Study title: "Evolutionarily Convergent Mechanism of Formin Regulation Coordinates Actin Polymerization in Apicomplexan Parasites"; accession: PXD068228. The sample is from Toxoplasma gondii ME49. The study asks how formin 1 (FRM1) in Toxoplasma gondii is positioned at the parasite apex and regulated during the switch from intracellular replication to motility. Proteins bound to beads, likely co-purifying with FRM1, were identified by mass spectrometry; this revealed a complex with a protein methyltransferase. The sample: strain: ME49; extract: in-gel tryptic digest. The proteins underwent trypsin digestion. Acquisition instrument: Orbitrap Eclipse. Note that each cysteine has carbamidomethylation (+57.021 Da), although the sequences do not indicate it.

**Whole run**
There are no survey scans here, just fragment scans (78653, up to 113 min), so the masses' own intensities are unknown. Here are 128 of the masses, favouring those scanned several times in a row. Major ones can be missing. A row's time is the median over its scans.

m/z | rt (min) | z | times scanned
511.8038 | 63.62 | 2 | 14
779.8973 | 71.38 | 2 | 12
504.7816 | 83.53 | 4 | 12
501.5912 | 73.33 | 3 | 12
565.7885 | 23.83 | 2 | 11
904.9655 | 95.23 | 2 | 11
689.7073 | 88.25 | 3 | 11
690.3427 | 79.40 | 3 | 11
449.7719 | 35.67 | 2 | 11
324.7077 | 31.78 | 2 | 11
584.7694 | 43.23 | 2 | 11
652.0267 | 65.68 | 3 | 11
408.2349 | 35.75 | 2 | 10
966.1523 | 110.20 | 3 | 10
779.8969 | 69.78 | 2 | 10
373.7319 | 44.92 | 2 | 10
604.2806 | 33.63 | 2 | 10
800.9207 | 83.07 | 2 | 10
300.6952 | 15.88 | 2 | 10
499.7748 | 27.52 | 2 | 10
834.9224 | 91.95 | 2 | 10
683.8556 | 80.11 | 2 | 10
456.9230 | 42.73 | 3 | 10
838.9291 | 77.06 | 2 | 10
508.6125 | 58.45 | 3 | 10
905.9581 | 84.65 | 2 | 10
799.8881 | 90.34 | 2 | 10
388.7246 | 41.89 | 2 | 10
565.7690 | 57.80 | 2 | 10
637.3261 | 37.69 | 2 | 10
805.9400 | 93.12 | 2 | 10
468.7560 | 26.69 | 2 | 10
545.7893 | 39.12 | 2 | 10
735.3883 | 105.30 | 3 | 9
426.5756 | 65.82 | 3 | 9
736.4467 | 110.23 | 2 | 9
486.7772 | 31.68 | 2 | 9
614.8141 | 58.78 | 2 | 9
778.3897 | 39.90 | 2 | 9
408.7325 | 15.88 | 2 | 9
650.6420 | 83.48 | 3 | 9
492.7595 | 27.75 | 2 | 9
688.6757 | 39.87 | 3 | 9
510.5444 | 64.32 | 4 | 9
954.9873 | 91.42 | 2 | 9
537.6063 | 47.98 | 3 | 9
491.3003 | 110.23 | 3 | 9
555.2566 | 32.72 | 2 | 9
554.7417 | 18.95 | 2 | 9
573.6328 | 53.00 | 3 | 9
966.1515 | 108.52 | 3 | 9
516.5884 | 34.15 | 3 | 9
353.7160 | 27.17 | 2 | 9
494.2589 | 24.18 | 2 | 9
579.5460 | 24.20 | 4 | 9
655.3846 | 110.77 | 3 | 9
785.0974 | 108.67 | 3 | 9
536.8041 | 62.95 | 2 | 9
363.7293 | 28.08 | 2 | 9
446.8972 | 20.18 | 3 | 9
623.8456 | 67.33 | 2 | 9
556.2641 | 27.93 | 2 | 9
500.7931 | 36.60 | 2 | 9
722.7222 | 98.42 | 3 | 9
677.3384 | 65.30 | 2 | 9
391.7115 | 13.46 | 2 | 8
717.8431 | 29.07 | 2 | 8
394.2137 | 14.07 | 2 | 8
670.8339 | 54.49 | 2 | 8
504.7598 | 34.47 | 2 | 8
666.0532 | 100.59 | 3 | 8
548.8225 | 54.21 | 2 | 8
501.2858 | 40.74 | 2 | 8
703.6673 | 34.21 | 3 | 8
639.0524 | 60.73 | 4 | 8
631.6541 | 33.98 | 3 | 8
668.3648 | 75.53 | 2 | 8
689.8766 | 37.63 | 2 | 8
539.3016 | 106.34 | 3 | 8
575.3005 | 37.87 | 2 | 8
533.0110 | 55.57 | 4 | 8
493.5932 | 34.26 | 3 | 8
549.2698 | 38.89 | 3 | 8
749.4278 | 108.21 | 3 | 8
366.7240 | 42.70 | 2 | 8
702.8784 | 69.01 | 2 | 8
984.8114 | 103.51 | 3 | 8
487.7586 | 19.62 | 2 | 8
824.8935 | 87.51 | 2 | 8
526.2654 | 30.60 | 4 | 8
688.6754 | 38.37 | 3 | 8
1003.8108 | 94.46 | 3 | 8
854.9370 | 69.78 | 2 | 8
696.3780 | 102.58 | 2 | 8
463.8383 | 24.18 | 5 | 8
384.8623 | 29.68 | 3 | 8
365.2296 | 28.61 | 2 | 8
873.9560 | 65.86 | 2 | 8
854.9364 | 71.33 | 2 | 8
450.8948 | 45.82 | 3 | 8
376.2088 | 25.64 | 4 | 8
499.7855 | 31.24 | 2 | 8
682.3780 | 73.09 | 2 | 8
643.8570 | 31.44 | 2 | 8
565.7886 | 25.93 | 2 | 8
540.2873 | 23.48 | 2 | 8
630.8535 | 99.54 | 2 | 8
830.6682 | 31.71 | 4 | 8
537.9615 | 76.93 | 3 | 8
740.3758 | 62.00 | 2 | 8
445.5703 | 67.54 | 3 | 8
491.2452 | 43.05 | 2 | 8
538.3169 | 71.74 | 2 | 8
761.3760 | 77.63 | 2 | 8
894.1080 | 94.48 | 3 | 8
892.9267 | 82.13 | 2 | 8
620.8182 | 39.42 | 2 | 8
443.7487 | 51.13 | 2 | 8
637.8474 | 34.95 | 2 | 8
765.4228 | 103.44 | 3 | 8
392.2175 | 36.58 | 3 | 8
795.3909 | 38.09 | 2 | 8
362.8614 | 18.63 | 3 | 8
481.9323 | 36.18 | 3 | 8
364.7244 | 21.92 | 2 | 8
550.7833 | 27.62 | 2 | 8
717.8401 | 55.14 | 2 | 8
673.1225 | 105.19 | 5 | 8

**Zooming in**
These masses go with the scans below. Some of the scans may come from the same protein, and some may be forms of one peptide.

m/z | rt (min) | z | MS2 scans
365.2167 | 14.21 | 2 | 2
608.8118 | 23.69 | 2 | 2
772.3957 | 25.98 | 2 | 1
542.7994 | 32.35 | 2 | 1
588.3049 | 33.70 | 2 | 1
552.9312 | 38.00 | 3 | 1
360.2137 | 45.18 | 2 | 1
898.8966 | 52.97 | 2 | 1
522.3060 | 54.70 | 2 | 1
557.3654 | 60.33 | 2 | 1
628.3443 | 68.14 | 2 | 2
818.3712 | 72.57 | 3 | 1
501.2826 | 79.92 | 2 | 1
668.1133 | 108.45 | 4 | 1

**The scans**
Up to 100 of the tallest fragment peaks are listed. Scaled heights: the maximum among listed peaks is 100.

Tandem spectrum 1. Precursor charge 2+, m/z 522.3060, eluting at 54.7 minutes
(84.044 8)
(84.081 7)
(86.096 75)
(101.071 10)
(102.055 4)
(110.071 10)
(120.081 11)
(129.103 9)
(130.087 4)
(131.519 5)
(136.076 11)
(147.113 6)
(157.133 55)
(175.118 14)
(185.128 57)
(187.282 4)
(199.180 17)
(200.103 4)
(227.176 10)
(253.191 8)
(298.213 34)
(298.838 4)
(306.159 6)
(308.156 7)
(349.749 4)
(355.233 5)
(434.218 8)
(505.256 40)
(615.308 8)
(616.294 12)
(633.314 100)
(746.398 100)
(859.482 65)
Plausible peptides:
1) ALLLQAQMR [99%]
Interpreted peaks:
84.04,immonium Q-NH3
86.10,immonium L/I
101.07,immonium Q
157.13,a2
175.12,y1
185.13,b2
199.18,int. LL-CO
200.10,int. QA
227.18,int. LL
298.21,b3
306.16,y2
355.23,int. LLQ
434.22,y3
505.26,y4
633.31,y5
746.40,y6
859.48,y7

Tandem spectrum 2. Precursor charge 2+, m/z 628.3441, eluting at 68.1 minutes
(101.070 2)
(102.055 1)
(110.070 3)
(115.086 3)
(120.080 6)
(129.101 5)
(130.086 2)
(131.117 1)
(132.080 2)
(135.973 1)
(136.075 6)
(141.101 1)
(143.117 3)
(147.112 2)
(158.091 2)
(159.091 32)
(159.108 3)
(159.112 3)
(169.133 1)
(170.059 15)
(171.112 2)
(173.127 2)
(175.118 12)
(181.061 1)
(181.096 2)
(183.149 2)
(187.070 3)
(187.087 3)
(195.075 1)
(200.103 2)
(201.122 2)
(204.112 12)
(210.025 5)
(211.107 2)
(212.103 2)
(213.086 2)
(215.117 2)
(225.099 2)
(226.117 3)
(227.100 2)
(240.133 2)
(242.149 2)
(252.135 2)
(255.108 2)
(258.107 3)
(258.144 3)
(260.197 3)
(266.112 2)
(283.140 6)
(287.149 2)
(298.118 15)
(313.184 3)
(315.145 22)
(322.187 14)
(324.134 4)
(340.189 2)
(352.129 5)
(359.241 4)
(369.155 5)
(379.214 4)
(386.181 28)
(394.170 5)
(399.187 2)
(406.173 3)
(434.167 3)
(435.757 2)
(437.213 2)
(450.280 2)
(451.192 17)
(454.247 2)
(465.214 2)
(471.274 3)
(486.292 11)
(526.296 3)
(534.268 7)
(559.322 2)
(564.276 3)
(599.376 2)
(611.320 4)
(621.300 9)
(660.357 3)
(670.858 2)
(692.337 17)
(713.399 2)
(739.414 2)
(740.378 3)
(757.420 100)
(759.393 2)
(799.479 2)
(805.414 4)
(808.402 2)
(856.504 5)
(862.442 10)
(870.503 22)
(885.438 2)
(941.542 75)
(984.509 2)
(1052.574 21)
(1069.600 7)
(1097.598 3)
Plausible peptides:
1) WQALPTAEALR [99%]
Interpreted peaks:
101.07,immonium Q
102.06,immonium E
158.09,y1-NH3
159.09,immonium W
175.12,y1
200.10,int. QA
287.15,a2
298.12,b2-NH3
315.15,b2
359.24,y3
369.16,b3-NH3
379.21,y7++
386.18,b3
399.19,int. PTAE
435.76,y8++
471.27,y9++
526.30,y10-H2O++
559.32,y5
739.41,y7-H2O
757.42,y7
870.50,y8
941.54,y9
1052.57,y10-NH3
1069.60,y10

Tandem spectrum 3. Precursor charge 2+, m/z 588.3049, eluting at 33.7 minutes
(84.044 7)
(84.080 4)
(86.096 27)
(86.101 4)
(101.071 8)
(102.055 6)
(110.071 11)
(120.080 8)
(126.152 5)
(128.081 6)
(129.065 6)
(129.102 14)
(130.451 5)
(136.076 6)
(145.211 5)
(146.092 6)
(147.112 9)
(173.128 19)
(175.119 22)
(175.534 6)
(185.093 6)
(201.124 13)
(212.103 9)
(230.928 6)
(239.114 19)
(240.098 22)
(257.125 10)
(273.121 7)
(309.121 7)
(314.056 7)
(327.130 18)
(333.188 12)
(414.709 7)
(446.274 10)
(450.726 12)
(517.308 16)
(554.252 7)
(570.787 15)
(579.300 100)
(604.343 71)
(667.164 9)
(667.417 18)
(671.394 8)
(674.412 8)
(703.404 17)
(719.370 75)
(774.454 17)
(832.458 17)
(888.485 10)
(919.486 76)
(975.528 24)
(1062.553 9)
Plausible peptides:
1) QQSLDSALASR [99%]
Interpreted peaks:
84.04,immonium Q-NH3
86.10,immonium L/I
101.07,a1
173.13,int. SL-CO
175.12,y1
201.12,int. SL
239.11,b2-H2O
240.10,b2-NH3
257.13,b2
327.13,b3-NH3
333.19,y3
446.27,y4
517.31,y5
554.25,b5-H2O
579.30,parent-H2O++
604.34,y6
719.37,y7
832.46,y8
919.49,y9

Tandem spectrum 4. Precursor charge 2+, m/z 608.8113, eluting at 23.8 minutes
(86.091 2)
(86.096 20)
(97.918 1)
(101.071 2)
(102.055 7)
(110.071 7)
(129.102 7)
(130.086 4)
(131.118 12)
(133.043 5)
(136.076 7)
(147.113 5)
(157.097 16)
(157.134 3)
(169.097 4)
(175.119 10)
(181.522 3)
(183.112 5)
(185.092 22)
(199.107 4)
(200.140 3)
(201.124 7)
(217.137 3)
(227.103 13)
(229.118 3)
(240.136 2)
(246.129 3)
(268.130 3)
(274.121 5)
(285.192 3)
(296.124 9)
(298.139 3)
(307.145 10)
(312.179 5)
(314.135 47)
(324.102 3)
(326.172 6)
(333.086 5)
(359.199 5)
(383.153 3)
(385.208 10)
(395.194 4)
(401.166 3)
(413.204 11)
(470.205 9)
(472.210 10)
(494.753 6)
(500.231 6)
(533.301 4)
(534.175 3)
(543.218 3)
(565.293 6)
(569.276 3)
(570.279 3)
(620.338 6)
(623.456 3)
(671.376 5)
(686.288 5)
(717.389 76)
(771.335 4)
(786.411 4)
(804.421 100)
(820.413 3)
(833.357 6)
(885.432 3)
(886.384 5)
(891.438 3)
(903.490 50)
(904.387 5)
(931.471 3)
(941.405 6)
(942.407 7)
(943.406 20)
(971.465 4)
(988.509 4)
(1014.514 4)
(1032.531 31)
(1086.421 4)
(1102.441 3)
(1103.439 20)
Plausible peptides:
1) SPEVSPSTASVR [99%]
Interpreted peaks:
102.06,immonium E
157.10,a2
175.12,y1
185.09,b2
199.11,int. PE-CO
201.12,int. EV-CO
227.10,int. PE
229.12,int. EV
296.12,b3-H2O
314.14,b3
326.17,int. PEV
359.20,y7++
385.21,a4
395.19,b4-H2O
413.20,b4
500.23,b5
533.30,y5
565.29,y11++
620.34,y6
717.39,y7
786.41,y8-H2O
804.42,y8
903.49,y9
1014.51,y10-H2O
1032.53,y10

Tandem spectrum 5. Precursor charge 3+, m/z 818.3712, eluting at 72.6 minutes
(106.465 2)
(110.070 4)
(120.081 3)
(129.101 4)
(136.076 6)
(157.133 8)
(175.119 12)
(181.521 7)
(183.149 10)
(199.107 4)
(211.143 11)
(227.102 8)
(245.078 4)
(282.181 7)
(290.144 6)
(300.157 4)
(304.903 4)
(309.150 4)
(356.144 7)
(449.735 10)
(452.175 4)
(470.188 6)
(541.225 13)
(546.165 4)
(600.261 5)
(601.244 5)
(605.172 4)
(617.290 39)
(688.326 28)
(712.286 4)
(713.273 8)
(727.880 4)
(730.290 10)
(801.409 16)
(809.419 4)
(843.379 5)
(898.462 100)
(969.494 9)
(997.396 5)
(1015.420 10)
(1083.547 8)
Plausible peptides:
1) ALDGEDELGDPEENAPLAPTEDR [99%]
Interpreted peaks:
157.13,a2
175.12,y1
183.15,int. PL-CO
199.11,int. PT
211.14,int. PL
227.10,int. PE
245.08,int. ED
282.18,int. APL
290.14,y2
300.16,b3
309.15,y5++
356.14,int. PEE
449.74,y8++
470.19,int. PEEN
541.23,int. PEENA
600.26,y5-NH3
601.24,b6
617.29,y5
688.33,y6
712.29,b7-H2O
730.29,b7
801.41,y7
843.38,b8
898.46,y8
969.49,y9
997.40,b10-H2O
1015.42,b10
1083.55,y10

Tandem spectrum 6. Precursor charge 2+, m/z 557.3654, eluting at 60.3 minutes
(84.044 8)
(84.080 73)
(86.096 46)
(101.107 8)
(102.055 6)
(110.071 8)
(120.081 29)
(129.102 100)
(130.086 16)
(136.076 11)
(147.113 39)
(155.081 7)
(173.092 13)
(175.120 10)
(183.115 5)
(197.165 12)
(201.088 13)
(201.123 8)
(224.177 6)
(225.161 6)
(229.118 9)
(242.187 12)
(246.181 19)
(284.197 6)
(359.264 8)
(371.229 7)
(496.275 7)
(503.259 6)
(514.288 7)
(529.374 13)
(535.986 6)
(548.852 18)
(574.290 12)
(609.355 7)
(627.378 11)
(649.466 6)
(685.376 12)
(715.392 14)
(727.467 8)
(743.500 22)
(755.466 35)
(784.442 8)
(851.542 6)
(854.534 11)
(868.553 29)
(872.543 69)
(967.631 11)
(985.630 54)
Plausible peptides:
1) KLETLGLLVK [99%]
Interpreted peaks:
84.04,immonium E-H2O
84.08,immonium K-NH3
86.10,immonium L/I
101.11,a1
102.06,immonium E
129.10,y1-H2O
130.09,y1-NH3
147.11,y1
224.18,b2-H2O
225.16,b2-NH3
242.19,b2
246.18,y2
284.20,int. LGL
359.26,y3
371.23,b3
529.37,y5
548.85,parent-NH3++
727.47,a7
743.50,y7
755.47,b7
854.53,y8-H2O
868.55,b8
872.54,y8
967.63,b9
985.63,y9

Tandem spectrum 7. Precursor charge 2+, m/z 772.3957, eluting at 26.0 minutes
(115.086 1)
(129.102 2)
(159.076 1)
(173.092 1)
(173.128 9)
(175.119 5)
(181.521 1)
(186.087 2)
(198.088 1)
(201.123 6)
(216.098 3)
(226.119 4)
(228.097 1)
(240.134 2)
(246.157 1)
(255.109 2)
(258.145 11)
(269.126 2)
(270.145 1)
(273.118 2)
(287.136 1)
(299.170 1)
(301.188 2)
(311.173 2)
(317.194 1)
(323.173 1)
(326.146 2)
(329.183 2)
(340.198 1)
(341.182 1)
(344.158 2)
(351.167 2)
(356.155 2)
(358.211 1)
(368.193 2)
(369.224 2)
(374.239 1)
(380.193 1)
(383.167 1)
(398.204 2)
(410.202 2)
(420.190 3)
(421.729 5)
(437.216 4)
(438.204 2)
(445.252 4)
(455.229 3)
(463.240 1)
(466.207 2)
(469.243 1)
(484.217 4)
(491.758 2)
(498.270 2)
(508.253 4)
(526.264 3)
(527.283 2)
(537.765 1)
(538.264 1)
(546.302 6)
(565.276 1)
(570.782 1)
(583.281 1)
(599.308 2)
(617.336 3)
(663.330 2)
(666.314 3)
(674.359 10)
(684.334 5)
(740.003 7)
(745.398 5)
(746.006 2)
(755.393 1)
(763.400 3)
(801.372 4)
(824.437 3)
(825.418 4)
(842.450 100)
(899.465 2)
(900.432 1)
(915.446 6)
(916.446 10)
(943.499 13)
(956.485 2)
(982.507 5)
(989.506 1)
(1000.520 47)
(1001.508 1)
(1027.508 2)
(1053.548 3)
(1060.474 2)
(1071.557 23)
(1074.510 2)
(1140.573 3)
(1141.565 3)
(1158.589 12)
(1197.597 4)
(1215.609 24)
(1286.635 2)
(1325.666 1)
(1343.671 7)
Plausible peptides:
1) SLGAGSAGTPAGATGAAAR [99%]
Interpreted peaks:
159.08,int. SA
173.09,int. AT
173.13,a2
175.12,y1
186.09,int. GAG
198.09,int. AGS-H2O
201.12,b2
216.10,int. AGS
226.12,int. PAG
240.13,b3-H2O
246.16,y2
258.15,b3
270.15,int. TPA
273.12,int. GAGS
287.14,int. AGSA
299.17,int. LGAG
301.19,a4
311.17,b4-H2O
317.19,y3
329.18,b4
368.19,b5-H2O
398.20,int. PAGAT
421.73,y10++
445.25,y5
455.23,b6-H2O
491.76,y12-H2O++
526.26,b7-H2O
546.30,y6
583.28,b8-H2O
599.31,y15-H2O++
617.34,y7
663.33,y17-H2O++
674.36,y8
684.33,b9-H2O
745.40,y9
824.44,y10-H2O
825.42,y10-NH3
842.45,y10
943.50,y11
982.51,y12-H2O
1000.52,y12
1053.55,y13-H2O
1071.56,y13
1140.57,y14-H2O
1141.57,y14-NH3
1158.59,y14
1197.60,y15-H2O
1215.61,y15
1325.67,y17-H2O
1343.67,y17

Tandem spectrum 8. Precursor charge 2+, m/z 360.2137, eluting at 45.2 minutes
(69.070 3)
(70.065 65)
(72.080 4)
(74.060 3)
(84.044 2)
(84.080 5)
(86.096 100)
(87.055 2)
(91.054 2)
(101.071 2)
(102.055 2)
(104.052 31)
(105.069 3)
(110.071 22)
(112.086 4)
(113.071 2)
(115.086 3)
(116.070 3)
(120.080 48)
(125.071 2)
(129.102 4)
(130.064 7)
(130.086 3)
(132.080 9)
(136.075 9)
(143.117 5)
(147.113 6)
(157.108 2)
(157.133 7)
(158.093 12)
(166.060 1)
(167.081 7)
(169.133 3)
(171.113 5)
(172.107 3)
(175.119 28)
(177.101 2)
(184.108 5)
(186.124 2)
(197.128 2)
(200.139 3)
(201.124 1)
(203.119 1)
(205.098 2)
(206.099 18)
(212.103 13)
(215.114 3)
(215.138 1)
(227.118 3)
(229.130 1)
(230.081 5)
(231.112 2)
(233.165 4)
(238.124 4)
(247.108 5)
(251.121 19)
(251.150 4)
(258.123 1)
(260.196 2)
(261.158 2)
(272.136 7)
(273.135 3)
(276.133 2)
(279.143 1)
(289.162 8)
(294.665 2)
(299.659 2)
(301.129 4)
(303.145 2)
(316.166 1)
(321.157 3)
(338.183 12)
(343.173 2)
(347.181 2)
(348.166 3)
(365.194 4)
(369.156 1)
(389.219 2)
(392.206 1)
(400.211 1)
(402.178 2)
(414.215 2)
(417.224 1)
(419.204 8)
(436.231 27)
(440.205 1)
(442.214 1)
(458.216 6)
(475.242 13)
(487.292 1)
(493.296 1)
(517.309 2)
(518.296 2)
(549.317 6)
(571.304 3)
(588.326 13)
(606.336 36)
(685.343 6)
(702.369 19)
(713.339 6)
Plausible peptides:
1) IGIFGGR [98%]
Interpreted peaks:
86.10,immonium L/I
112.09,immonium R-NH3
120.08,immonium F
143.12,a2
157.11,y1-H2O
158.09,y1-NH3
171.11,b2
175.12,y1
215.11,y2-NH3
272.14,y3-NH3
289.16,y3
419.20,y4-NH3
436.23,y4
549.32,y5
606.34,y6

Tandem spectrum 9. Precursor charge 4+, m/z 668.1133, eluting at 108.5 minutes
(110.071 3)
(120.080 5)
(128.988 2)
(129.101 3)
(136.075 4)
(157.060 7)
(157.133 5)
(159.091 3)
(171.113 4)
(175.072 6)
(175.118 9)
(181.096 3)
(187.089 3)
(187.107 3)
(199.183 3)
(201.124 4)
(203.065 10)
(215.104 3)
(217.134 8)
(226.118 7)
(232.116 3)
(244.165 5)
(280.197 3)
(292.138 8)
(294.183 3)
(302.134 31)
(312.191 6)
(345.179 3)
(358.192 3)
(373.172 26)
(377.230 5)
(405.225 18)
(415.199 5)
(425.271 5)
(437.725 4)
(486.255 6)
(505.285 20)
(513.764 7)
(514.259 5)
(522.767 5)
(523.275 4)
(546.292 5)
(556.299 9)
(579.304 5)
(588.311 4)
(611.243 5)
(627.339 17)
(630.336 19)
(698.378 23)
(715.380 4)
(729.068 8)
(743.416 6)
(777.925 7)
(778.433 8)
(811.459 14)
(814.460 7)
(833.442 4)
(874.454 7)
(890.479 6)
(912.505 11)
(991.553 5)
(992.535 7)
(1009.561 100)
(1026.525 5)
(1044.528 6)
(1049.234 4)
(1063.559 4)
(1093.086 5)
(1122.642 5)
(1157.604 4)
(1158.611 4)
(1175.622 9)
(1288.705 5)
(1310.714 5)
Plausible peptides:
1) SDVAIPGHLPQPFSTLPTLAAMLHR [99%]
Interpreted peaks:
110.07,immonium H
120.08,immonium F
171.11,int. VA
175.07,a2
175.12,y1
187.11,int. DV-CO
203.07,b2
215.10,int. DV
226.12,int. PQ
292.14,int. PGH
294.18,int. TLP-H2O
302.13,b3
312.19,int. TLP
345.18,a4
373.17,b4
405.23,int. IPGH
486.26,b5
505.29,y9++
546.29,int. PFSTL
556.30,y4
627.34,y5
630.34,int. PGHLPQ
698.38,y6
777.93,y14++
778.43,y14++ isotope
811.46,y7
833.44,y15-NH3++
890.48,b9
912.51,y8
991.55,y9-H2O
992.54,y9-NH3
1009.56,y9
1122.64,y10
1310.71,y12

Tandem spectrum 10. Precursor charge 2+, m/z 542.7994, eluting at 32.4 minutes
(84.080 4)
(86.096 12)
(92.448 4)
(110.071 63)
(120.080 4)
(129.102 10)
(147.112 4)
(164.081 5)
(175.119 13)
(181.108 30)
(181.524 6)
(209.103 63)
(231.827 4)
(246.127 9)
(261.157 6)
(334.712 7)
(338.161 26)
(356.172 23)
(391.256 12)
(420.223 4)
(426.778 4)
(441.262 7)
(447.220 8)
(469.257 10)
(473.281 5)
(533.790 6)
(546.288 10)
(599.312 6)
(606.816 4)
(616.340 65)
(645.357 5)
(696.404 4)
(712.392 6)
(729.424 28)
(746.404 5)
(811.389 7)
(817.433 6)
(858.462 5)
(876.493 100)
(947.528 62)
Plausible peptides:
1) HAFLPVSASR [99%]
Interpreted peaks:
86.10,immonium L/I
110.07,immonium H
120.08,immonium F
175.12,y1
181.11,a2
209.10,b2
338.16,b3-H2O
356.17,b3
420.22,y4
441.26,a4
469.26,b4
533.79,parent-H2O++
599.31,y6-NH3
616.34,y6
712.39,y7-NH3
729.42,y7
876.49,y8
947.53,y9
Likely also present: TKRPNVLATVVGENK (3+, m/z 542.65): y1 147.11, y2 261.16, y4 447.22, y5 546.29, y6 645.36, y7 746.40

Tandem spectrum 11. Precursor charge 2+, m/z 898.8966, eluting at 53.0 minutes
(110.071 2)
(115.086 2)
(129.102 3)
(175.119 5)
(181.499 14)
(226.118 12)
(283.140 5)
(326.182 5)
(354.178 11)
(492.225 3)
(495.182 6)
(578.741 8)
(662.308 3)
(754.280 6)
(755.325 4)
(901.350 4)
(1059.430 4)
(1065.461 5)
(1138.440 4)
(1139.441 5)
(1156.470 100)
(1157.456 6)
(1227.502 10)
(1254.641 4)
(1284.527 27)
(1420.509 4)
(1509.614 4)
Plausible peptides:
1) ISSPQGAPGTFCVCCR [99%]
Interpreted peaks:
175.12,y1
226.12,int. PQ
283.14,int. PQG
354.18,int. PQGA
495.18,y3
578.74,y9++
754.28,y5
755.33,y13++
901.35,y6
1059.43,y8
1139.44,y9-NH3
1156.47,y9
1227.50,y10
1284.53,y11

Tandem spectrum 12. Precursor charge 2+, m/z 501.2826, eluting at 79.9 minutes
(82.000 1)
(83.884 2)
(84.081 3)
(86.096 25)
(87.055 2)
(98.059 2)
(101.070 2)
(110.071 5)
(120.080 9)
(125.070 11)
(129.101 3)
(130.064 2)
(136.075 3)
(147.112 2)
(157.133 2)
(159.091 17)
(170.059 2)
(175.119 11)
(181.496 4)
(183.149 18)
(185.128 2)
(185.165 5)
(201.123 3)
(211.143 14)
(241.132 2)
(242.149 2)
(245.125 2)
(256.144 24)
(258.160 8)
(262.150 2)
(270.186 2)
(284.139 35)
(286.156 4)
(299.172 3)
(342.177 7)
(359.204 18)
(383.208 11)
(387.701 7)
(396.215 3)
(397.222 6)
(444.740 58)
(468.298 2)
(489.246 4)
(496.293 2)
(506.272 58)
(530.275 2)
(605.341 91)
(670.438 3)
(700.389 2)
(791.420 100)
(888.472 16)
Plausible peptides:
1) LPWVFPSR [99%]
Interpreted peaks:
86.10,immonium L/I
120.08,immonium F
159.09,immonium W
175.12,y1
183.15,a2
211.14,b2
245.13,y2-NH3
256.14,int. PW-CO
258.16,int. WV-CO
262.15,y2
284.14,int. PW
286.16,int. WV
342.18,y3-NH3
359.20,y3
383.21,int. PWV
387.70,y6-NH3++
396.22,y6++
397.22,b3
444.74,y7++
468.30,a4
489.25,y4-NH3
496.29,b4
506.27,y4
530.28,int. PWVF
605.34,y5
791.42,y6
888.47,y7

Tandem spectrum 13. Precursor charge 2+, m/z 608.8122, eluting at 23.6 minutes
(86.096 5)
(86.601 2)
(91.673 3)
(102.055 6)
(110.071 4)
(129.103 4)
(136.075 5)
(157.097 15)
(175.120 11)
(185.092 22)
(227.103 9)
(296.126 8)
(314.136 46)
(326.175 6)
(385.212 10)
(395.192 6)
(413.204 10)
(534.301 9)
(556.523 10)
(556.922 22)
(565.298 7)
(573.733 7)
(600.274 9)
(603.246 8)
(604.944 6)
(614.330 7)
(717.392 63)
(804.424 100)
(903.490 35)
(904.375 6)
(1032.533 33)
The same precursor as scan 4 and at about the same time. Shared peaks include that scan's b3, b4, y1, y7, y8, y9, y10 and y11++.
Plausible peptides:
1) SPEVSPSTASVR [99%]
Interpreted peaks:
102.06,immonium E
157.10,a2
175.12,y1
185.09,b2
227.10,int. PE
296.13,b3-H2O
314.14,b3
326.18,int. PEV
385.21,a4
395.19,b4-H2O
413.20,b4
565.30,y11++
717.39,y7
804.42,y8
903.49,y9
1032.53,y10

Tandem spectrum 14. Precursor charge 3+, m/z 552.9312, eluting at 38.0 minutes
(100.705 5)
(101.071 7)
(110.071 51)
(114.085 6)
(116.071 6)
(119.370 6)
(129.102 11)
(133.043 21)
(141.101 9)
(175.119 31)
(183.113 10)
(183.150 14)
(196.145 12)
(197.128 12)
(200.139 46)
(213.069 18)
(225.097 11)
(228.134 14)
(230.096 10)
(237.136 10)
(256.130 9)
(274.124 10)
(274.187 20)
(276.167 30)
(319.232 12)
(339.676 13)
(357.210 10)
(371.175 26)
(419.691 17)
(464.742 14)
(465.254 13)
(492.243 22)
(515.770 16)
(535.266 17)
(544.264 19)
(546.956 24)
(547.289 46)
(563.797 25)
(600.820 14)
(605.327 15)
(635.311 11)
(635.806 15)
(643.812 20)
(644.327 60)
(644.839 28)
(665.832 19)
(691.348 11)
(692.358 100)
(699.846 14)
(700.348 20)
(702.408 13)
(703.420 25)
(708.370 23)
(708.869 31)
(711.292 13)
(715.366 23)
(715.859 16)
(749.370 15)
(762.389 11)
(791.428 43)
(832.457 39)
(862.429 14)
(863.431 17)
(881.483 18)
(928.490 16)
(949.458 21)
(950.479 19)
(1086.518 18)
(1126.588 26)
Plausible peptides:
1) CPICPTHVSISETR [99%]
Interpreted peaks:
110.07,immonium H
133.04,a1
175.12,y1
230.10,a2
276.17,y2
371.18,b3
464.74,y8++
492.24,y4
563.80,y10++
605.33,y5
643.81,y11++
691.35,y12-H2O++
692.36,y6
700.35,y12++
711.29,b6-H2O
791.43,y7
928.49,y8
1126.59,y10

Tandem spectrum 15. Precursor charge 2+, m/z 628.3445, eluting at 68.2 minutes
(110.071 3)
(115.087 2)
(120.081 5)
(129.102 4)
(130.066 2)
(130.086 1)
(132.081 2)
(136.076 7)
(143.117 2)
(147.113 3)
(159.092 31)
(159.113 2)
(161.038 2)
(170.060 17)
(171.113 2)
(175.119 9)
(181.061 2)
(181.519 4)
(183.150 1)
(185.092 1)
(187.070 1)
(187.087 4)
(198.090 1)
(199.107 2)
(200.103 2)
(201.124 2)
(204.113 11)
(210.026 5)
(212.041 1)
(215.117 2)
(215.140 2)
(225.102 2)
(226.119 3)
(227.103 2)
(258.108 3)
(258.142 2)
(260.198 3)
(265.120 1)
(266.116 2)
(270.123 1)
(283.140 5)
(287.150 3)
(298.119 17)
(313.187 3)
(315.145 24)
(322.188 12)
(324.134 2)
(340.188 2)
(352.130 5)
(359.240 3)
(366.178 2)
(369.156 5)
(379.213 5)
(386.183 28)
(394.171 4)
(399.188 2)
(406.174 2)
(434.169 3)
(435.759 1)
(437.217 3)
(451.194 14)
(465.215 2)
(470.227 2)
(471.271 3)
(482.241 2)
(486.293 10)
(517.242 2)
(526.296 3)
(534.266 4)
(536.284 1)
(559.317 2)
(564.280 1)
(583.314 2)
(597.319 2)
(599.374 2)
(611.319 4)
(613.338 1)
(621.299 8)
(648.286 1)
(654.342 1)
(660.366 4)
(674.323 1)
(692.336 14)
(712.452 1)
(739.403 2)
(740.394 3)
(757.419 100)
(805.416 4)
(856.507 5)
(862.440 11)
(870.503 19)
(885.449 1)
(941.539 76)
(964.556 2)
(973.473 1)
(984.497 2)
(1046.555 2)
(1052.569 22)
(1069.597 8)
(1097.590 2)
Same precursor as scan 2 and at about the same time. Shared peaks include that scan's y5, y7, y7++, y8, y8++, y9, y9++ and y10.
Plausible peptides:
1) WQALPTAEALR [99%]
Interpreted peaks:
159.09,immonium W
171.11,int. PT-CO
175.12,y1
199.11,int. PT
200.10,int. QA
287.15,a2
298.12,b2-NH3
313.19,int. QAL
315.15,b2
359.24,y3
369.16,b3-NH3
379.21,y7++
386.18,b3
399.19,int. PTAE
435.76,y8++
470.23,int. PTAEA
471.27,y9++
482.24,b4-NH3
526.30,y10-H2O++
559.32,y5
660.37,y6
739.40,y7-H2O
740.39,y7-NH3
757.42,y7
870.50,y8
941.54,y9
1052.57,y10-NH3
1069.60,y10

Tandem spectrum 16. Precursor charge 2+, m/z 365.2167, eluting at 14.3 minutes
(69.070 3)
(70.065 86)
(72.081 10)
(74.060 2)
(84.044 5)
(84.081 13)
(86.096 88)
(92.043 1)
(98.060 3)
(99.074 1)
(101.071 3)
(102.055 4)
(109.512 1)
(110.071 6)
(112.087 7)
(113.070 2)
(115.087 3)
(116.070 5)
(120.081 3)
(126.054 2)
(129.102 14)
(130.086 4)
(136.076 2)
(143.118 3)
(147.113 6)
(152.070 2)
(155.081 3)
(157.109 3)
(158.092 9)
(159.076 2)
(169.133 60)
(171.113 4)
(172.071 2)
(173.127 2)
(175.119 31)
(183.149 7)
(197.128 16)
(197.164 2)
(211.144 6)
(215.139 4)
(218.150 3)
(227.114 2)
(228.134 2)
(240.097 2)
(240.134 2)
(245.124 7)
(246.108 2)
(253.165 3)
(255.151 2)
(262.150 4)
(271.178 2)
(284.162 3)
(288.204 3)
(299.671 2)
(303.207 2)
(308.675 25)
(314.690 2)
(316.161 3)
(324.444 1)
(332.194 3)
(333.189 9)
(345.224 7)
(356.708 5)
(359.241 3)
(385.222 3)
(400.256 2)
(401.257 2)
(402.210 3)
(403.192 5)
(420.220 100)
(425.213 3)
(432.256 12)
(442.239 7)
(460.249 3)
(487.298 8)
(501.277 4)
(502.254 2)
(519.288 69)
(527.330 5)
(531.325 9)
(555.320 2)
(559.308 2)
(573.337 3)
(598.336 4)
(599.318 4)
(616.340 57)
Plausible peptides:
1) IPVSASR [50%]
2) LPVSASR [50%]
Interpreted peaks under the best match:
70.07,immonium P
72.08,immonium V
86.10,immonium L/I
112.09,immonium R-NH3
157.11,y1-H2O
158.09,y1-NH3
159.08,int. SA
169.13,int. PV-CO
175.12,y1
183.15,a2
197.13,int. PV
211.14,b2
245.12,y2-NH3
246.11,int. SAS
262.15,y2
284.16,int. PVS
299.67,y6-H2O++
308.68,y6++
316.16,y3-NH3
333.19,y3
402.21,y4-H2O
403.19,y4-NH3
420.22,y4
501.28,y5-H2O
519.29,y5
598.34,y6-H2O
599.32,y6-NH3
616.34,y6

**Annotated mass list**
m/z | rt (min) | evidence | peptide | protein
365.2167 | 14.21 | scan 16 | IPVSASR (I or L uncertain) | Zinc finger, C3HC4 type (RING finger) domain-containing protein (S8F0B3)
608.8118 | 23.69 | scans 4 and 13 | SPEVSPSTASVR | Zinc finger, C3HC4 type (RING finger) domain-containing protein (S8F0B3)
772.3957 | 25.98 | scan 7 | SLGAGSAGTPAGATGAAAR | Zinc finger, C3HC4 type (RING finger) domain-containing protein (S8F0B3)
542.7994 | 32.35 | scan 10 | HAFLPVSASR | Zinc finger, C3HC4 type (RING finger) domain-containing protein (S8F0B3)
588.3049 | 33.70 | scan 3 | QQSLDSALASR | Zinc finger, C3HC4 type (RING finger) domain-containing protein (S8F0B3)
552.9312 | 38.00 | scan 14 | CPICPTHVSISETR | Zinc finger, C3HC4 type (RING finger) domain-containing protein (S8F0B3)
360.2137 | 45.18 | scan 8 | IGIFGGR | Zinc finger, C3HC4 type (RING finger) domain-containing protein (S8F0B3)
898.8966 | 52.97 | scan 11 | ISSPQGAPGTFCVCCR | Zinc finger, C3HC4 type (RING finger) domain-containing protein (S8F0B3)
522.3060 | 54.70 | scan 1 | ALLLQAQMR | Zinc finger, C3HC4 type (RING finger) domain-containing protein (S8F0B3)
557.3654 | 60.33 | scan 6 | KLETLGLLVK | Zinc finger, C3HC4 type (RING finger) domain-containing protein (S8F0B3)
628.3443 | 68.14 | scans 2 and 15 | WQALPTAEALR | Zinc finger, C3HC4 type (RING finger) domain-containing protein (S8F0B3)
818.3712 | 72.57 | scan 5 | ALDGEDELGDPEENAPLAPTEDR | Zinc finger, C3HC4 type (RING finger) domain-containing protein (S8F0B3)
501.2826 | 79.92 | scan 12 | LPWVFPSR | Zinc finger, C3HC4 type (RING finger) domain-containing protein (S8F0B3)
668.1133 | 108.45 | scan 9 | SDVAIPGHLPQPFSTLPTLAAMLHR | Zinc finger, C3HC4 type (RING finger) domain-containing protein (S8F0B3)

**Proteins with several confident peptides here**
- Scans 1, 2, 3, 4, 5, 6, 7, 8, 9, 10, 11, 12, 13, 14, 15 and 16: 14 peptides of Zinc finger, C3HC4 type (RING finger) domain-containing protein (TGME49_223880, S8F0B3). These scans cover residues 2451-2459, 2465-2483, 2521-2531, 2565-2587, 3291-3302, 3309-3319, 3345-3351, 3525-3534, 3695-3702, 3706-3731, 3757-3781 and 3875-3888 of its 3893 residues.